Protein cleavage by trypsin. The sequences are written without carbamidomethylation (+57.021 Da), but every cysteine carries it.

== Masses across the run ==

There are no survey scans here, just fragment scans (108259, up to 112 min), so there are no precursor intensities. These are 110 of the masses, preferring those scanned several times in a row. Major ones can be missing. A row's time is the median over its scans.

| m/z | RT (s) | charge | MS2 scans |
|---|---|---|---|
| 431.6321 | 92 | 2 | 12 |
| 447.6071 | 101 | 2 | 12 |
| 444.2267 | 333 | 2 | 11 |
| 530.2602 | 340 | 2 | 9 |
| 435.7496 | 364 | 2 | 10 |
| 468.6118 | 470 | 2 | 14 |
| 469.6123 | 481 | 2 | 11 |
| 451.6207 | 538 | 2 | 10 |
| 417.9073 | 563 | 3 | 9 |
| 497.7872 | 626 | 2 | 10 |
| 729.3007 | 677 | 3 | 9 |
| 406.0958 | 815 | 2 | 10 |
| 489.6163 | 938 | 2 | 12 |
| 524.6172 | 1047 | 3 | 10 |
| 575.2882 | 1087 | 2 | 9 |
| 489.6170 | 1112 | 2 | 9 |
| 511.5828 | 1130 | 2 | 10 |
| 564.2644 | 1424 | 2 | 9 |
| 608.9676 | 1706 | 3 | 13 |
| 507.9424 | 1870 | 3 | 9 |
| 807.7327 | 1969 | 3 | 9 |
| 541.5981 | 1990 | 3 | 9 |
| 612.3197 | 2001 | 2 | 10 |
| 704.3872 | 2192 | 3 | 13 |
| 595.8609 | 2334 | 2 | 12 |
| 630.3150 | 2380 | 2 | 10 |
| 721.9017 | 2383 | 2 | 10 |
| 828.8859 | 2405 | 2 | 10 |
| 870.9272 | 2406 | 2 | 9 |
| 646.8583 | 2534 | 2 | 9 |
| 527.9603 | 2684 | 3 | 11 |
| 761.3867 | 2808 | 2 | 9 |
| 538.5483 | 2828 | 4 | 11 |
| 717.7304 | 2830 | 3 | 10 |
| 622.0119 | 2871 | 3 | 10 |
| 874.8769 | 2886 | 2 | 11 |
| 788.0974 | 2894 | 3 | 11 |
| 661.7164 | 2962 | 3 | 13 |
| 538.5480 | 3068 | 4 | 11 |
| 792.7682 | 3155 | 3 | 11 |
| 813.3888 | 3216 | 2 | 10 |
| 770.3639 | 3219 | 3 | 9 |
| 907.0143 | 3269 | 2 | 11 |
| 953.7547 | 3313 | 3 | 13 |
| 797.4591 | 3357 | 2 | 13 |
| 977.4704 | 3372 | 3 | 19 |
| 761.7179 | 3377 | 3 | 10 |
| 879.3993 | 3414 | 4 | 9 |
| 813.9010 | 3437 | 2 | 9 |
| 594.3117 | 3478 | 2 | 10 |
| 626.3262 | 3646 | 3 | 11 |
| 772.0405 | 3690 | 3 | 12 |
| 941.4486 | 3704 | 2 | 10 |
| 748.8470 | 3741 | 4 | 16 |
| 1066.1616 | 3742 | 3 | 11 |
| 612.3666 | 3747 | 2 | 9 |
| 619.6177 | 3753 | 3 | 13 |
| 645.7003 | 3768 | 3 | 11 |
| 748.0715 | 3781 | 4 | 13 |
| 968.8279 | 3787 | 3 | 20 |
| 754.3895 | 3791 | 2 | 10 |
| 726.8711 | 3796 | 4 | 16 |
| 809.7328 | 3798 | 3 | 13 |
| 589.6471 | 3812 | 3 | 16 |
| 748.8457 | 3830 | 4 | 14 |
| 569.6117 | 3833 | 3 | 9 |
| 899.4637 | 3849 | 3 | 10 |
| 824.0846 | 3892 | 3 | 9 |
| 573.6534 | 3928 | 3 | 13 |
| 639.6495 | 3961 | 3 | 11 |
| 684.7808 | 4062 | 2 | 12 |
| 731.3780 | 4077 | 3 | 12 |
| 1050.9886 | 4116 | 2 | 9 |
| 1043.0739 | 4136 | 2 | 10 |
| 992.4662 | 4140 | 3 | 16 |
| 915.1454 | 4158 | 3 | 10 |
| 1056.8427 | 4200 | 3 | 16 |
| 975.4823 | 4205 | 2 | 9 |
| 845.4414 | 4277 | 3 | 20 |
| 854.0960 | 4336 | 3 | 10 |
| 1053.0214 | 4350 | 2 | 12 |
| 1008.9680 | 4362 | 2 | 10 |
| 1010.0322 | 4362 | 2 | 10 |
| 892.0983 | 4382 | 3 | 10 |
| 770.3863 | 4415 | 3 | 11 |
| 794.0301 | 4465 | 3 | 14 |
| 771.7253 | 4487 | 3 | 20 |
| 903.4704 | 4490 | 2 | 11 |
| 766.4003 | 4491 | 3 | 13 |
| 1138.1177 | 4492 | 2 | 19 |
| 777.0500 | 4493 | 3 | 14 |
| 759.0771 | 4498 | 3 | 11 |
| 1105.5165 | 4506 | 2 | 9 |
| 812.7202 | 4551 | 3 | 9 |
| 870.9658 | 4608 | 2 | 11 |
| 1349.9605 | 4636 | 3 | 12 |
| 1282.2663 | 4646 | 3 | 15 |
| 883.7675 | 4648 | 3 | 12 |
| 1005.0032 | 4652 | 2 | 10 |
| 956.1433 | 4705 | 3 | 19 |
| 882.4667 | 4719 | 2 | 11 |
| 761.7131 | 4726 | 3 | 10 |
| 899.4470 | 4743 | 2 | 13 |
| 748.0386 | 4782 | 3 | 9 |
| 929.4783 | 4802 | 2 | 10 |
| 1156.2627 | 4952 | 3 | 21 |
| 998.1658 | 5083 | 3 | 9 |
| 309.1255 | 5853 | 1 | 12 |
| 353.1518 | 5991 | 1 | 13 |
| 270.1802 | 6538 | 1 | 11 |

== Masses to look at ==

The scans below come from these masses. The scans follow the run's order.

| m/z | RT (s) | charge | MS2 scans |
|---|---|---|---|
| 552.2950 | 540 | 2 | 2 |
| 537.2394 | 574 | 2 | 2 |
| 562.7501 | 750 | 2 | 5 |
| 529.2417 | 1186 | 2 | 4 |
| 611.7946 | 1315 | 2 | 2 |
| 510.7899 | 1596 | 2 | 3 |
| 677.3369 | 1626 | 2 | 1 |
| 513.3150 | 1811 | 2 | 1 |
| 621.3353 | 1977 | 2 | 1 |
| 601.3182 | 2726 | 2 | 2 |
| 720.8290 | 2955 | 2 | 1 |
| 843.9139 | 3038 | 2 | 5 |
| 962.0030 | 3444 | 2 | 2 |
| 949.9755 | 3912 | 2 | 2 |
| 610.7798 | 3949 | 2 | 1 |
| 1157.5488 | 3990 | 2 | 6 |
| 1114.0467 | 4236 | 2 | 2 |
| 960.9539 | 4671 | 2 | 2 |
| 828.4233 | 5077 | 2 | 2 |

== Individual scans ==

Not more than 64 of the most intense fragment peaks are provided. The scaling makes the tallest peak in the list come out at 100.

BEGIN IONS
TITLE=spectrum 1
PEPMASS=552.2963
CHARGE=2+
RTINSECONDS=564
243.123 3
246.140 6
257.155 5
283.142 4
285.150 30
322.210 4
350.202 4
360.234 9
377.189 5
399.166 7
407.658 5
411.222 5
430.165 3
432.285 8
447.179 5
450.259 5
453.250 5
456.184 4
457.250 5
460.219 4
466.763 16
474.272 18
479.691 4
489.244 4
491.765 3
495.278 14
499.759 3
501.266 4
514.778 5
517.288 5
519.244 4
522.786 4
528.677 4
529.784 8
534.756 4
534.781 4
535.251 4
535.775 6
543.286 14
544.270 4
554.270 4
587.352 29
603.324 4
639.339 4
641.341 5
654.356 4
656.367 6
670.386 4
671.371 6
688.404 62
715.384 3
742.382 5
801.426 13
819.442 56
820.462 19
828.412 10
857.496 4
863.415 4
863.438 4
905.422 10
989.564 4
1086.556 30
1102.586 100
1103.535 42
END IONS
Peptide: NGIMTLNGKR - confident
Explained peaks:
- 360.234: y3
- 474.272: y4
- 587.352: y5
- 688.404: y6
- 819.442: y7
- 466.763: y8(2+)
- 989.564: y9
- 495.278: y9(2+)
- 285.150: b3
- 457.250: y4-NH3
- 670.386: y6-H2O
- 671.371: y6-NH3
- 801.426: y7-H2O
- 399.166: b4-NH3
- 257.155: a3
- 543.286: prec-H2O(2+)
- 460.219: internal MTLN

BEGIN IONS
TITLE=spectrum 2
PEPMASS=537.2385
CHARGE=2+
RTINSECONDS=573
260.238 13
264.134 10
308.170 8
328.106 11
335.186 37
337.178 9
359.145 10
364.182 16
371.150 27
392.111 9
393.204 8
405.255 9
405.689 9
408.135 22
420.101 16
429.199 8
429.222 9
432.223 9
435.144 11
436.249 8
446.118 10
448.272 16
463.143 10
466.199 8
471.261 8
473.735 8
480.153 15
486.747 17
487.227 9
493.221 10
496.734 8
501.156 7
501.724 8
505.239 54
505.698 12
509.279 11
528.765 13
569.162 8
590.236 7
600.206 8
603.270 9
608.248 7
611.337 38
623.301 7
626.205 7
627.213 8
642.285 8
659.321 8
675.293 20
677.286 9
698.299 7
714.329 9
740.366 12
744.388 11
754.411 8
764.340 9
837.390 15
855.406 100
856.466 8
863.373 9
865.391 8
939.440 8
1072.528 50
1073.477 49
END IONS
Peptide: AM[Oxidation]DEYLSTK - confident
Explained peaks:
- 335.186: y3
- 448.272: y4
- 611.337: y5
- 740.366: y6
- 855.406: y7
- 501.724: y8(2+)
- 463.143: b4
- 626.205: b5
- 837.390: y7-H2O
- 493.221: y8-NH3(2+)
- 675.293: b6-CH4SO
- 863.373: b8-CH4SO
- 505.239: prec-CH4SO(2+)
- 1073.477: prec
- 364.182: internal YLS
- 392.111: internal M[Oxidation]DE
- 408.135: internal DEY

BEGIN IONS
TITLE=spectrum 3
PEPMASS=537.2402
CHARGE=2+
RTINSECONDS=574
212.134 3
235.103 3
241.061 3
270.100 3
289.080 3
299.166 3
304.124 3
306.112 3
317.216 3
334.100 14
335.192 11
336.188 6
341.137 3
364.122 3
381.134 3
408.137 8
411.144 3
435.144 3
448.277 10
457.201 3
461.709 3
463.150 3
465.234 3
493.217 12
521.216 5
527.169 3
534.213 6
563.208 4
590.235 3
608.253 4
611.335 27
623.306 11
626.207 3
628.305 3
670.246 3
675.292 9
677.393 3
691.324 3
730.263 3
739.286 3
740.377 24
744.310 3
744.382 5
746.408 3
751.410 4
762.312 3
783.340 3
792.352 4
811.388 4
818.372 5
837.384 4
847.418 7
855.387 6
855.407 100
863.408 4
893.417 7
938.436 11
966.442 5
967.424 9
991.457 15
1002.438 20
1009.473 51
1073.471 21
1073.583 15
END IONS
Same precursor as scan 2 and at about the same time. Shared peaks include scan 2's b4, b5, y3, y4, y5, y6 and y7.
Peptide: AM[Oxidation]DEYLSTK - confident
Explained peaks:
- 335.192: y3
- 448.277: y4
- 611.335: y5
- 740.377: y6
- 855.407: y7
- 1002.438: y8
- 334.100: b3
- 463.150: b4
- 626.207: b5
- 739.286: b6
- 837.384: y7-H2O
- 938.436: y8-CH4SO
- 493.217: y8-NH3(2+)
- 675.292: b6-CH4SO
- 306.112: a3
- 1073.471: prec
- 408.137: internal DEY
- 465.234: internal YLST

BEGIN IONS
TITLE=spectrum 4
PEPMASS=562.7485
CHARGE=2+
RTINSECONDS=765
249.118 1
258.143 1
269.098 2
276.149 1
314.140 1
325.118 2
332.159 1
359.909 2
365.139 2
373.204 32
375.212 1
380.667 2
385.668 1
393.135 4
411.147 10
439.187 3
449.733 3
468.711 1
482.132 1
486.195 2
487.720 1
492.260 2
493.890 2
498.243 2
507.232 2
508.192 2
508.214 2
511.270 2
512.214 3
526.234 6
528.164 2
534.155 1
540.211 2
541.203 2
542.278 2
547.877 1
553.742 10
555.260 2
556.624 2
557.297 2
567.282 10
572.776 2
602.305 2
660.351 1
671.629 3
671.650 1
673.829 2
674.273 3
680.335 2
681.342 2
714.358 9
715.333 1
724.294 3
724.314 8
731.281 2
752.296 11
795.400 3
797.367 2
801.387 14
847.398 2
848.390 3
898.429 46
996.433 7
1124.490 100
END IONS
Peptide: [Gln->pyro-Glu]-QDPSFGHPEK - confident
Explained peaks:
- 276.149: y2
- 373.204: y3
- 567.282: y5
- 714.358: y6
- 801.387: y7
- 898.429: y8
- 507.232: y9(2+)
- 411.147: b4
- 752.296: b7
- 258.143: y2-H2O
- 492.260: y4-H2O
- 996.433: y9-NH3
- 393.135: b4-H2O
- 540.211: b5-H2O
- 724.294: a7
- 553.742: prec-H2O(2+)
- 1124.490: prec
- 332.159: internal PSF
- 526.234: internal PSFGH

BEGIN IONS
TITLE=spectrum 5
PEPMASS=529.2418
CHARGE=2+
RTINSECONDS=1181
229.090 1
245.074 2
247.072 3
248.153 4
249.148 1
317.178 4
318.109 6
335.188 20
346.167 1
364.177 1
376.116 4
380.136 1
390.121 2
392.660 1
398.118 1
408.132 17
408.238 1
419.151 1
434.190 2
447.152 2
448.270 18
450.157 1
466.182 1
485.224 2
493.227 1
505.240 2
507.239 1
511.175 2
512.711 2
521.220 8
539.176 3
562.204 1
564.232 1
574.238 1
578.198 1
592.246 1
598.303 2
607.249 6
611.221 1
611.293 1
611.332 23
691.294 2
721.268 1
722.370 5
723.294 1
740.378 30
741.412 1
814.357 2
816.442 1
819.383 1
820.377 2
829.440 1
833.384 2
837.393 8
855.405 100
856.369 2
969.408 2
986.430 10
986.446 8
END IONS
Compared with scan 2, this peptide measures about 15.99 Da lighter. Recurring here: scan 2's y3, y4, y5, y6 and y7. Shifted by that mass: scan 2's b4 to 447.152.
Peptide: AMDEYLSTK - confident
Explained peaks:
- 335.188: y3
- 448.270: y4
- 611.332: y5
- 740.378: y6
- 855.405: y7
- 986.446: y8
- 318.109: b3
- 447.152: b4
- 723.294: b6
- 317.178: y3-H2O
- 722.370: y6-H2O
- 837.393: y7-H2O
- 969.408: y8-NH3
- 485.224: y8-NH3(2+)
- 245.074: internal DE
- 247.072: internal MD
- 376.116: internal MDE
- 493.227: internal EYLS
- 521.220: internal DEYL
- 539.176: internal MDEY

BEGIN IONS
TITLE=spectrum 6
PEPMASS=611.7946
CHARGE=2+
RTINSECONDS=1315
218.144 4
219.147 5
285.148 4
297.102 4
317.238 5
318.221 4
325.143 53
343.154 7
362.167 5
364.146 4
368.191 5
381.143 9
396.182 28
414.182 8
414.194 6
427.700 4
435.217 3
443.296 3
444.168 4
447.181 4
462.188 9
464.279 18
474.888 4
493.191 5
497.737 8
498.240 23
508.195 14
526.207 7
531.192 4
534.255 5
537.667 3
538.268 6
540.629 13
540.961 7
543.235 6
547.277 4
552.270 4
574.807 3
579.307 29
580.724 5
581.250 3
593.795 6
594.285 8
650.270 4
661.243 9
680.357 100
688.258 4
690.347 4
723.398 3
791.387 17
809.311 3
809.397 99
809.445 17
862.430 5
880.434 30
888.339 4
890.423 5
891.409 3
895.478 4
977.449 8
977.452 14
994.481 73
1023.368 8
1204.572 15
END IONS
Peptide: unknown

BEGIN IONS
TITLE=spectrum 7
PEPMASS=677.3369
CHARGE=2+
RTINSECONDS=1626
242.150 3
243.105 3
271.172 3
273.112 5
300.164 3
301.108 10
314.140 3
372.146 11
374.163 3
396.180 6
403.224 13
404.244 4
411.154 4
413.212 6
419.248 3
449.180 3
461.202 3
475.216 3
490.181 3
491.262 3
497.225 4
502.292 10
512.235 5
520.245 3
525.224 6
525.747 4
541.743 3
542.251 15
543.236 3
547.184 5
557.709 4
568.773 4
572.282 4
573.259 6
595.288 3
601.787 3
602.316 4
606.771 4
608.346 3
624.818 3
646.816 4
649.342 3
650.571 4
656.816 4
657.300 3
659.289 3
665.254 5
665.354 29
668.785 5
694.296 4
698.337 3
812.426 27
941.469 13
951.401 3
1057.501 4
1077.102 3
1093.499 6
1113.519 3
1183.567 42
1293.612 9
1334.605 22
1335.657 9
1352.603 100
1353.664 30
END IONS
Peptide: AVAGNEFYVNAAK - confident
Explained peaks:
- 403.224: y4
- 502.292: y5
- 665.354: y6
- 812.426: y7
- 941.469: y8
- 1183.567: y11
- 242.150: b3
- 413.212: b5
- 542.251: b6
- 396.180: b5-NH3
- 525.224: b6-NH3
- 1353.664: prec
- 243.105: internal AGN

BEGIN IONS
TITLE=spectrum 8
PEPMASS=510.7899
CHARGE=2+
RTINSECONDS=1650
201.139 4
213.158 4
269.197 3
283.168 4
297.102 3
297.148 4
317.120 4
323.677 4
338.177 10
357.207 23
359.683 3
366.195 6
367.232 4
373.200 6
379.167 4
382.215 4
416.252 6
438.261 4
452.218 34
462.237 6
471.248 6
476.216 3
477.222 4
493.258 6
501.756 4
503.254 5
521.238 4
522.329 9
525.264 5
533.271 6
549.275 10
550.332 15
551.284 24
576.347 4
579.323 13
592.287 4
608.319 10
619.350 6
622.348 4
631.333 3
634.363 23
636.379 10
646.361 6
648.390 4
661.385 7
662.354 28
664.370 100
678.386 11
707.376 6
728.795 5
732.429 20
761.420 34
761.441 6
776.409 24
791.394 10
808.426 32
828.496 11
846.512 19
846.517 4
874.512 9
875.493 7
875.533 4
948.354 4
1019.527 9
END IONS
Peptide: LVTVHNPIQ - confident
Explained peaks:
- 357.207: y3
- 471.248: y4
- 608.319: y5
- 707.376: y6
- 808.426: y7
- 213.158: b2
- 550.332: b5
- 664.370: b6
- 761.441: b7
- 874.512: b8
- 791.394: y7-NH3
- 646.361: b6-H2O
- 636.379: a6
- 846.512: a8
- 338.177: internal TVH

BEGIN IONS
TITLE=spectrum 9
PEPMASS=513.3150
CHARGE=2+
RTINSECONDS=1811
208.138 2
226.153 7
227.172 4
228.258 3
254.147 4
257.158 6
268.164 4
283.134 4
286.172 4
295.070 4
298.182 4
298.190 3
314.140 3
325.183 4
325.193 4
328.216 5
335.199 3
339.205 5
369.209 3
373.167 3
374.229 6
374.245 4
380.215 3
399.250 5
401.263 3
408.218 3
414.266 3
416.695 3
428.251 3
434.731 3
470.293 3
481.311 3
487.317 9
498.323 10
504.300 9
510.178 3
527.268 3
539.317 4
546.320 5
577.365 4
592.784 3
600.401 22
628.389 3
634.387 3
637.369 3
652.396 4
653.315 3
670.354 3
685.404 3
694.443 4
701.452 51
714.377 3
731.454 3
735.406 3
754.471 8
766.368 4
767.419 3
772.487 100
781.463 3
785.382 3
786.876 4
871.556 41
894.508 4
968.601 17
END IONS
Peptide: GPVATILVQK - confident
Explained peaks:
- 487.317: y4
- 600.401: y5
- 701.452: y6
- 772.487: y7
- 871.556: y8
- 968.601: y9
- 254.147: b3
- 325.183: b4
- 539.317: b6
- 652.396: b7
- 257.158: y2-H2O
- 470.293: y4-NH3
- 754.471: y7-H2O
- 408.218: b5-H2O
- 634.387: b7-H2O
- 226.153: a3
- 227.172: internal IL
- 268.164: internal PVA
- 286.172: internal ATI
- 369.209: internal PVAT

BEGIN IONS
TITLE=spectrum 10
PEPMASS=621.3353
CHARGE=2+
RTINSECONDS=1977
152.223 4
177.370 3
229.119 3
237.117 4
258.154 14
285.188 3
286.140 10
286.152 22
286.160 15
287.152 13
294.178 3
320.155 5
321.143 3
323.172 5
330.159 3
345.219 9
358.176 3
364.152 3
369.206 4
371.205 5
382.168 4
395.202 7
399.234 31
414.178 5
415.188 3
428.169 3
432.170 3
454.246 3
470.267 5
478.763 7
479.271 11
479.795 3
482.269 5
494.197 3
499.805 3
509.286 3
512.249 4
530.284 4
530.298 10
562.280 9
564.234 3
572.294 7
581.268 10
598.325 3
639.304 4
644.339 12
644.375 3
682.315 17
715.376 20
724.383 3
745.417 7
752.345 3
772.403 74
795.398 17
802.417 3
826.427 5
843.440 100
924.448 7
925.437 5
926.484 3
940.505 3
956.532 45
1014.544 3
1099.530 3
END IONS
Peptide: VWIAGANGQIGR - confident
Explained peaks:
- 345.219: y3
- 530.298: y5
- 644.339: y6
- 715.376: y7
- 772.403: y8
- 843.440: y9
- 478.763: y10(2+)
- 286.152: b2
- 399.234: b3
- 470.267: b4
- 598.325: b6
- 509.286: b5-H2O
- 258.154: a2
- 371.205: internal WIA

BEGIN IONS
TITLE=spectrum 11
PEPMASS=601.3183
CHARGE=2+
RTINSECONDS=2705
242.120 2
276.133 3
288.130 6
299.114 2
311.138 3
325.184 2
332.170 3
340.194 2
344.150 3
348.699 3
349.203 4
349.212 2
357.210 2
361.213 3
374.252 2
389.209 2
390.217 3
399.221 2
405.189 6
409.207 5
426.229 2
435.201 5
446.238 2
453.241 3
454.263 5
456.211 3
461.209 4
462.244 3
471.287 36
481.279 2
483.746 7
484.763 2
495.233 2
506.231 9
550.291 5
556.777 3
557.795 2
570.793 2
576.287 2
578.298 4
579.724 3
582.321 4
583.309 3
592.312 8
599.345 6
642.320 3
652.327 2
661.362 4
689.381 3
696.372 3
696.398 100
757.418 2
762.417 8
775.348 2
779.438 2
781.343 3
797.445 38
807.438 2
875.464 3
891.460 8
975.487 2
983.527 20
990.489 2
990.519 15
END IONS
Peptide: AFWTPQPNLK - confident
Explained peaks:
- 471.287: y4
- 599.345: y5
- 696.398: y6
- 348.699: y6(2+)
- 797.445: y7
- 399.221: y7(2+)
- 983.527: y8
- 405.189: b3
- 506.231: b4
- 357.210: y3-NH3
- 454.263: y4-NH3
- 582.321: y5-NH3
- 779.438: y7-H2O
- 390.217: y7-H2O(2+)
- 483.746: y8-NH3(2+)
- 592.312: prec-H2O(2+)
- 288.130: internal WT
- 325.184: internal PNL
- 435.201: internal FWT
- 453.241: internal QPNL
- 550.291: internal PQPNL

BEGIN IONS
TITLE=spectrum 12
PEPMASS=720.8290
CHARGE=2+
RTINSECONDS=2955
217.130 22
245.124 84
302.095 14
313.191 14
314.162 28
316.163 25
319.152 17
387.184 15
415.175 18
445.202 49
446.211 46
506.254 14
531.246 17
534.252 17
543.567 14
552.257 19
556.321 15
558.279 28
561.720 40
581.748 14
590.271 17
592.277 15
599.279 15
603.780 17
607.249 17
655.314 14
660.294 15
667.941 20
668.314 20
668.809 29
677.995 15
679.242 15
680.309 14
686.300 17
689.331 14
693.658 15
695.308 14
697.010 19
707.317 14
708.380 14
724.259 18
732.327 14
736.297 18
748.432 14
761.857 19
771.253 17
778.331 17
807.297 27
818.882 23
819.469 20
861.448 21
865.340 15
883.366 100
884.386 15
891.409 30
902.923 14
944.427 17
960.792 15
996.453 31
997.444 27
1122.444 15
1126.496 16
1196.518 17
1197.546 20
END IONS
Peptide: MLAEIFEKEDES - confident
Explained peaks:
- 607.249: y5
- 736.297: y6
- 883.366: y7
- 996.453: y8
- 1196.518: y10
- 655.314: y11(2+)
- 316.163: b3
- 603.780: b10(2+)
- 668.314: b11(2+)

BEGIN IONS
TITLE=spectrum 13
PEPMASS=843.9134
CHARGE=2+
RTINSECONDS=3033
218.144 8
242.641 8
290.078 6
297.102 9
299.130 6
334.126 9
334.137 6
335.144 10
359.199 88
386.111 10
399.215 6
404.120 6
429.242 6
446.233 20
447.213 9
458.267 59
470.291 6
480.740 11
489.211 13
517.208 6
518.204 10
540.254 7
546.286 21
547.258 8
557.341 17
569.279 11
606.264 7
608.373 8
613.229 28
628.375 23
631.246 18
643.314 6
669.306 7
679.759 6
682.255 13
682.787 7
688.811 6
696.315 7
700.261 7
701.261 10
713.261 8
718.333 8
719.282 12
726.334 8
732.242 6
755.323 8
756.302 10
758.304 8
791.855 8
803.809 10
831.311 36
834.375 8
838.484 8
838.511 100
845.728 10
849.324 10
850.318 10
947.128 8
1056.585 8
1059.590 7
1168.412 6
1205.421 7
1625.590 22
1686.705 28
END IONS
Peptide: ECNINSMPIAVVPSR - confident
Explained peaks:
- 359.199: y3
- 458.267: y4
- 557.341: y5
- 628.375: y6
- 838.511: y8
- 1056.585: y10
- 290.078: b2
- 404.120: b3
- 517.208: b4
- 631.246: b5
- 849.324: b7
- 386.111: b3-H2O
- 613.229: b5-H2O
- 700.261: b6-H2O
- 701.261: b6-NH3
- 831.311: b7-H2O
- 489.211: a4

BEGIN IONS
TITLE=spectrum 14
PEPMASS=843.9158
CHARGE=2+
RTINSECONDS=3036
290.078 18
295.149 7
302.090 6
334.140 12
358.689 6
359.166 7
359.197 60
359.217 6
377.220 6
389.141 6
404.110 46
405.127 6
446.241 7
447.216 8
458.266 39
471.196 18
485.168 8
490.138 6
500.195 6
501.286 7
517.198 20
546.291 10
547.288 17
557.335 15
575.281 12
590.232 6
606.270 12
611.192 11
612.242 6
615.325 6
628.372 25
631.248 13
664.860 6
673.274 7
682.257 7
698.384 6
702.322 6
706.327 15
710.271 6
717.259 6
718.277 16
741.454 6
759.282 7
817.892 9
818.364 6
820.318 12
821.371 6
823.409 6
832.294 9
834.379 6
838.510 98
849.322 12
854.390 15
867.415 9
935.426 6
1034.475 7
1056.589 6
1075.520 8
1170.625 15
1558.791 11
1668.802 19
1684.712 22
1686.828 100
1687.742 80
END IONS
Same precursor as scan 13 and at about the same time. Recurring here: that scan's b5, b7, y3, y4, y5, y6, y8 and y10.
Peptide: ECNINSMPIAVVPSR - confident
Explained peaks:
- 359.197: y3
- 458.266: y4
- 557.335: y5
- 628.372: y6
- 741.454: y7
- 838.510: y8
- 1056.589: y10
- 1170.625: y11
- 290.078: b2
- 517.198: b4
- 631.248: b5
- 718.277: b6
- 849.322: b7
- 832.294: b7-NH3

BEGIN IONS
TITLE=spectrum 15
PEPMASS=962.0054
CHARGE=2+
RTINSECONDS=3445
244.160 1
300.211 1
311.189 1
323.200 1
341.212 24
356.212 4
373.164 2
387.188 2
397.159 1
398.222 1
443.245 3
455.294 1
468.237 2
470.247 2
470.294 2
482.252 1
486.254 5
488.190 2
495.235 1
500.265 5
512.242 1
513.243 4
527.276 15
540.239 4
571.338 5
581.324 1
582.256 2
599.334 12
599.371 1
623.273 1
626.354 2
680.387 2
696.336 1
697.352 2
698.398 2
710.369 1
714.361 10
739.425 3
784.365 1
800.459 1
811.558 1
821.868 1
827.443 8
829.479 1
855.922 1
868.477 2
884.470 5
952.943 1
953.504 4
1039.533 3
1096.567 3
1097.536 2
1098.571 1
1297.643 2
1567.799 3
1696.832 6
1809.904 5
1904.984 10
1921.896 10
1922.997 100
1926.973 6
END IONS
Peptide: LLESGVDLGGNELVGEPPK - confident
Explained peaks:
- 244.160: y2
- 341.212: y3
- 527.276: y5
- 626.354: y6
- 739.425: y7
- 868.477: y8
- 1039.533: y10
- 1096.567: y11
- 1567.799: y16
- 1696.832: y17
- 1809.904: y18
- 356.212: b3
- 443.245: b4
- 500.265: b5
- 599.334: b6
- 714.361: b7
- 827.443: b8
- 884.470: b9
- 1297.643: b13
- 482.252: b5-H2O
- 581.324: b6-H2O
- 696.336: b7-H2O
- 571.338: a6
- 953.504: prec-NH3(2+)
- 1922.997: prec

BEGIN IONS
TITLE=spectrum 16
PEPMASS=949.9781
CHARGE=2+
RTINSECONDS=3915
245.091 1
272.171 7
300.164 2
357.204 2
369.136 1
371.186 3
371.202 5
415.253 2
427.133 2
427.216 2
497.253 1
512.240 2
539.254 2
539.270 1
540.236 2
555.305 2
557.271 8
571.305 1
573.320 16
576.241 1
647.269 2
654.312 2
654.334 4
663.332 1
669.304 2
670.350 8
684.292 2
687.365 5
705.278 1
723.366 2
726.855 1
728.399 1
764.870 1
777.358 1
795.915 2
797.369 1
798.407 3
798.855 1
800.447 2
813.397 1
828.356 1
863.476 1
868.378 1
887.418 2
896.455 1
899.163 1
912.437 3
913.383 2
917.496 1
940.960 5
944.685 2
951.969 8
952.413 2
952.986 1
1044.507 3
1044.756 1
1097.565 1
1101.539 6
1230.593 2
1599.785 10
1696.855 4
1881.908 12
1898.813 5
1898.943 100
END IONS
Peptide: WLAADLQDADLNPELSK - confident
Explained peaks:
- 573.320: y5
- 687.365: y6
- 800.447: y7
- 1101.539: y10
- 764.870: y14(2+)
- 1599.785: y15
- 300.164: b2
- 371.202: b3
- 557.271: b5
- 670.350: b6
- 798.407: b7
- 555.305: y5-H2O
- 663.332: y12-NH3(2+)
- 539.254: b5-H2O
- 272.171: a2
- 940.960: prec-H2O(2+)
- 1898.943: prec
- 427.216: internal PELS

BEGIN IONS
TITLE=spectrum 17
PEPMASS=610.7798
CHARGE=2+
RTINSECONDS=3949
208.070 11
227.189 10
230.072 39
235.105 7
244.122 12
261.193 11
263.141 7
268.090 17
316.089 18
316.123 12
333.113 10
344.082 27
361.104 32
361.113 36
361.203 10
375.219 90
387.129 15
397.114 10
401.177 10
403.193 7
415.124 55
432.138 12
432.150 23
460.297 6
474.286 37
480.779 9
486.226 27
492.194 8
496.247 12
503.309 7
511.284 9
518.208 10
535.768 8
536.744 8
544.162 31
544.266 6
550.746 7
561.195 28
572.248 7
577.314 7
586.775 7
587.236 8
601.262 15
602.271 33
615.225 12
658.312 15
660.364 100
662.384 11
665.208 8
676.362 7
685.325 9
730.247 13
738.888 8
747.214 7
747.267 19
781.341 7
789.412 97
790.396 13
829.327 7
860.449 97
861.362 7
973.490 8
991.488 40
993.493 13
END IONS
Peptide: DNMAEWVDKL - confident
Explained peaks:
- 375.219: y3
- 474.286: y4
- 660.364: y5
- 789.412: y6
- 860.449: y7
- 991.488: y8
- 496.247: y8(2+)
- 230.072: b2
- 361.113: b3
- 432.150: b4
- 561.195: b5
- 747.267: b6
- 544.266: y9-H2O(2+)
- 344.082: b3-NH3
- 415.124: b4-NH3
- 544.162: b5-NH3
- 730.247: b6-NH3
- 333.113: a3
- 602.271: prec-NH3(2+)
- 401.177: internal WVD
- 486.226: internal AEWV

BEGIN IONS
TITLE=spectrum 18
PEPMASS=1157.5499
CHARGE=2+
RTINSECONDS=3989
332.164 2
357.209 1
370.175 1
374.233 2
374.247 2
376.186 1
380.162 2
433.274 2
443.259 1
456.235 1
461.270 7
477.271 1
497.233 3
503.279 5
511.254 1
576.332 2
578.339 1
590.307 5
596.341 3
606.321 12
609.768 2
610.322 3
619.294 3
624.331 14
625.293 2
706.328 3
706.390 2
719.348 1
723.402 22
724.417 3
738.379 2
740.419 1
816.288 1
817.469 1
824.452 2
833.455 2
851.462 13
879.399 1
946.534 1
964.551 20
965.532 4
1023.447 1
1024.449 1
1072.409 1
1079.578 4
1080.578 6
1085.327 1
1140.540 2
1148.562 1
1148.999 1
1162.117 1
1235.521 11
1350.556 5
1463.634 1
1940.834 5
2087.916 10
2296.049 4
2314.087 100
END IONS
Peptide: IIFSYVQLDPDGSCESENIK - confident
Explained peaks:
- 374.233: y3
- 503.279: y4
- 590.307: y5
- 719.348: y6
- 879.399: y7
- 1023.447: y9
- 1235.521: y11
- 1350.556: y12
- 1463.634: y13
- 2087.916: y18
- 374.247: b3
- 461.270: b4
- 624.331: b5
- 723.402: b6
- 851.462: b7
- 964.551: b8
- 1079.578: b9
- 1940.834: b17
- 357.209: y3-NH3
- 443.259: b4-H2O
- 606.321: b5-H2O
- 833.455: b7-H2O
- 946.534: b8-H2O
- 596.341: a5
- 1148.562: prec-H2O(2+)
- 2314.087: prec
- 511.254: internal IFSY
- 1024.449: y9 13C
- 1080.578: b9 13C

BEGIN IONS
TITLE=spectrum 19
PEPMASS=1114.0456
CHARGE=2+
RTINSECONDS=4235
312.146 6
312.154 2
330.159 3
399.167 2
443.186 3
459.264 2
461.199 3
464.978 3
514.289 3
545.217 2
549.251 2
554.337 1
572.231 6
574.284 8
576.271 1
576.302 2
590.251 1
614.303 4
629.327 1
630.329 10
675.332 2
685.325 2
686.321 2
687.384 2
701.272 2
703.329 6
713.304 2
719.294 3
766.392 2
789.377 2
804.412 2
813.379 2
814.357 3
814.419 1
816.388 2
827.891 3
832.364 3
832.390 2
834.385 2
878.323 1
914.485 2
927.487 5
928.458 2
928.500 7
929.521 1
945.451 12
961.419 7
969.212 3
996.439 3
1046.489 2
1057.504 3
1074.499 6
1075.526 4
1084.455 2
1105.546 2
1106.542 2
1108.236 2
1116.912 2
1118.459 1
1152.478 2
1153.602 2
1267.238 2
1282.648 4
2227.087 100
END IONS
Peptide: ELSMIEEIEPEPSLGNGGLGR - confident
Explained peaks:
- 459.264: y5
- 630.329: y7
- 927.487: y10
- 1153.602: y12
- 1282.648: y13
- 330.159: b3
- 461.199: b4
- 574.284: b5
- 703.329: b6
- 832.364: b7
- 945.451: b8
- 1074.499: b9
- 312.154: b3-H2O
- 443.186: b4-H2O
- 685.325: b6-H2O
- 814.357: b7-H2O
- 675.332: a6
- 1105.546: prec-NH3(2+)

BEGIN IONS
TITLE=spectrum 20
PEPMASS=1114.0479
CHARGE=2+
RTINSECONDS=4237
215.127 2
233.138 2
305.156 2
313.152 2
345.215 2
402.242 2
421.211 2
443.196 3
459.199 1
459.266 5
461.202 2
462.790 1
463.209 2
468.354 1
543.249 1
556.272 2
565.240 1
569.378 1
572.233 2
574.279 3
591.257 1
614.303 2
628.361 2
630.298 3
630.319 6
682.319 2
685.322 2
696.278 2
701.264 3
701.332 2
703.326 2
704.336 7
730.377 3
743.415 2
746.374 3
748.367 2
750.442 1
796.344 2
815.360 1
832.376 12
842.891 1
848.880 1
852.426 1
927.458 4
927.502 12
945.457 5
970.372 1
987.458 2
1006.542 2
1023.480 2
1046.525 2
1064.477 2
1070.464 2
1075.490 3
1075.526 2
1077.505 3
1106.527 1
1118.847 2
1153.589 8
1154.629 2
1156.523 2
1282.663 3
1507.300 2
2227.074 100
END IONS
The same precursor as scan 19 and at about the same time. The peaks in common include scan 19's b6, b7, b8, y5, y7, y10, y12 and y13.
Peptide: ELSMIEEIEPEPSLGNGGLGR - confident
Explained peaks:
- 402.242: y4
- 459.266: y5
- 630.319: y7
- 743.415: y8
- 927.502: y10
- 1153.589: y12
- 1282.663: y13
- 461.202: b4
- 574.279: b5
- 703.326: b6
- 832.376: b7
- 945.457: b8
- 443.196: b4-H2O
- 556.272: b5-H2O
- 685.322: b6-H2O
- 927.458: b8-H2O
- 2227.074: prec

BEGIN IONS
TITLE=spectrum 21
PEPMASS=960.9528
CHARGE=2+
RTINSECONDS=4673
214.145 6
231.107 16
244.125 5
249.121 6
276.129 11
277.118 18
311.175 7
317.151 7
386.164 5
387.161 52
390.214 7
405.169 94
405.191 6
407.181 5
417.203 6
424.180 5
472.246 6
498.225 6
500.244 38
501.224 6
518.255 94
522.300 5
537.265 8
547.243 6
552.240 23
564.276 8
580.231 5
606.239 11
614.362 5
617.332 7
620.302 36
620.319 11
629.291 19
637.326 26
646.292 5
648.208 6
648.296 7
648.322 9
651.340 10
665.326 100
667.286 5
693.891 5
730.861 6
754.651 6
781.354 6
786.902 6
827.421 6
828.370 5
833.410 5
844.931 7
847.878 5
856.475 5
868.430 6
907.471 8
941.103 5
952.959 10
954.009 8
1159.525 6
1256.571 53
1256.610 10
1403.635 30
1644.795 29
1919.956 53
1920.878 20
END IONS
Peptide: EFQLFPEYTDELYAR - confident
Explained peaks:
- 522.300: y4
- 651.340: y5
- 1159.525: y9
- 1256.571: y10
- 1403.635: y11
- 1644.795: y13
- 277.118: b2
- 405.169: b3
- 518.255: b4
- 665.326: b5
- 387.161: b3-H2O
- 500.244: b4-H2O
- 501.224: b4-NH3
- 648.296: b5-NH3
- 249.121: a2
- 637.326: a5
- 1920.878: prec
- 606.239: internal PEYTD

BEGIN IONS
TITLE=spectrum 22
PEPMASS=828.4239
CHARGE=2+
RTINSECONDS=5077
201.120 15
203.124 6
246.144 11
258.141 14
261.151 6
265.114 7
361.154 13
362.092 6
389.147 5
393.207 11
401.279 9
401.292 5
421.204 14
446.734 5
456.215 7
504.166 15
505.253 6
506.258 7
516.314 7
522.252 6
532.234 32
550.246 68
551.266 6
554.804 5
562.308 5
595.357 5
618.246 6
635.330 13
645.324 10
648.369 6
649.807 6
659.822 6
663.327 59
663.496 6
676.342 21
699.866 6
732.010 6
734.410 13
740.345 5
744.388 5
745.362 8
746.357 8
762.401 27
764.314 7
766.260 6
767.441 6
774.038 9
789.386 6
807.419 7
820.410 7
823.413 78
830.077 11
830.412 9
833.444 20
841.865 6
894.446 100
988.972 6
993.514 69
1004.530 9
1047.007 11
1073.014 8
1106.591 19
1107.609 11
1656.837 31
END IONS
Peptide: SGLYEIVAFCD[Methyl]IVR - leaning; else SGLYEIVAFCDIVR[Methyl] - doubtful
Explained peaks, assuming the first:
- 516.314: y4
- 676.342: y5
- 823.413: y6
- 894.446: y7
- 993.514: y8
- 1106.591: y9
- 699.866: y11(2+)
- 258.141: b3
- 421.204: b4
- 550.246: b5
- 663.327: b6
- 762.401: b7
- 833.444: b8
- 532.234: b5-H2O
- 645.324: b6-H2O
- 744.388: b7-H2O
- 522.252: a5
- 734.410: a7

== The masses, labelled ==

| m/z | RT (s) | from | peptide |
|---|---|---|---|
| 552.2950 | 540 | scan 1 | NGIMTLNGKR |
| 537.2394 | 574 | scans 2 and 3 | AM[Oxidation]DEYLSTK |
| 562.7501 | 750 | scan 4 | [Gln->pyro-Glu]-QDPSFGHPEK |
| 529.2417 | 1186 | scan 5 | AMDEYLSTK |
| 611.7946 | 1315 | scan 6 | unknown |
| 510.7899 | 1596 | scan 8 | LVTVHNPIQ |
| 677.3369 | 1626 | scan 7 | AVAGNEFYVNAAK |
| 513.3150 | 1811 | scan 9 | GPVATILVQK |
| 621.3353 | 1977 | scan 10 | VWIAGANGQIGR |
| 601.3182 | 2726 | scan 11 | AFWTPQPNLK |
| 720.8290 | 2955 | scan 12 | MLAEIFEKEDES |
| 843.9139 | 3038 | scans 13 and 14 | ECNINSMPIAVVPSR |
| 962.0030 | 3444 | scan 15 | LLESGVDLGGNELVGEPPK |
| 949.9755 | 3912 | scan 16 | WLAADLQDADLNPELSK |
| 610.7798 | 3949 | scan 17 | DNMAEWVDKL |
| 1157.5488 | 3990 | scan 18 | IIFSYVQLDPDGSCESENIK |
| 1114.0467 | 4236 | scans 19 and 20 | ELSMIEEIEPEPSLGNGGLGR |
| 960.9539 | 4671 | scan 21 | EFQLFPEYTDELYAR |
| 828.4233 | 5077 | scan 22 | SGLYEIVAFCD[Methyl]IVR (site uncertain) |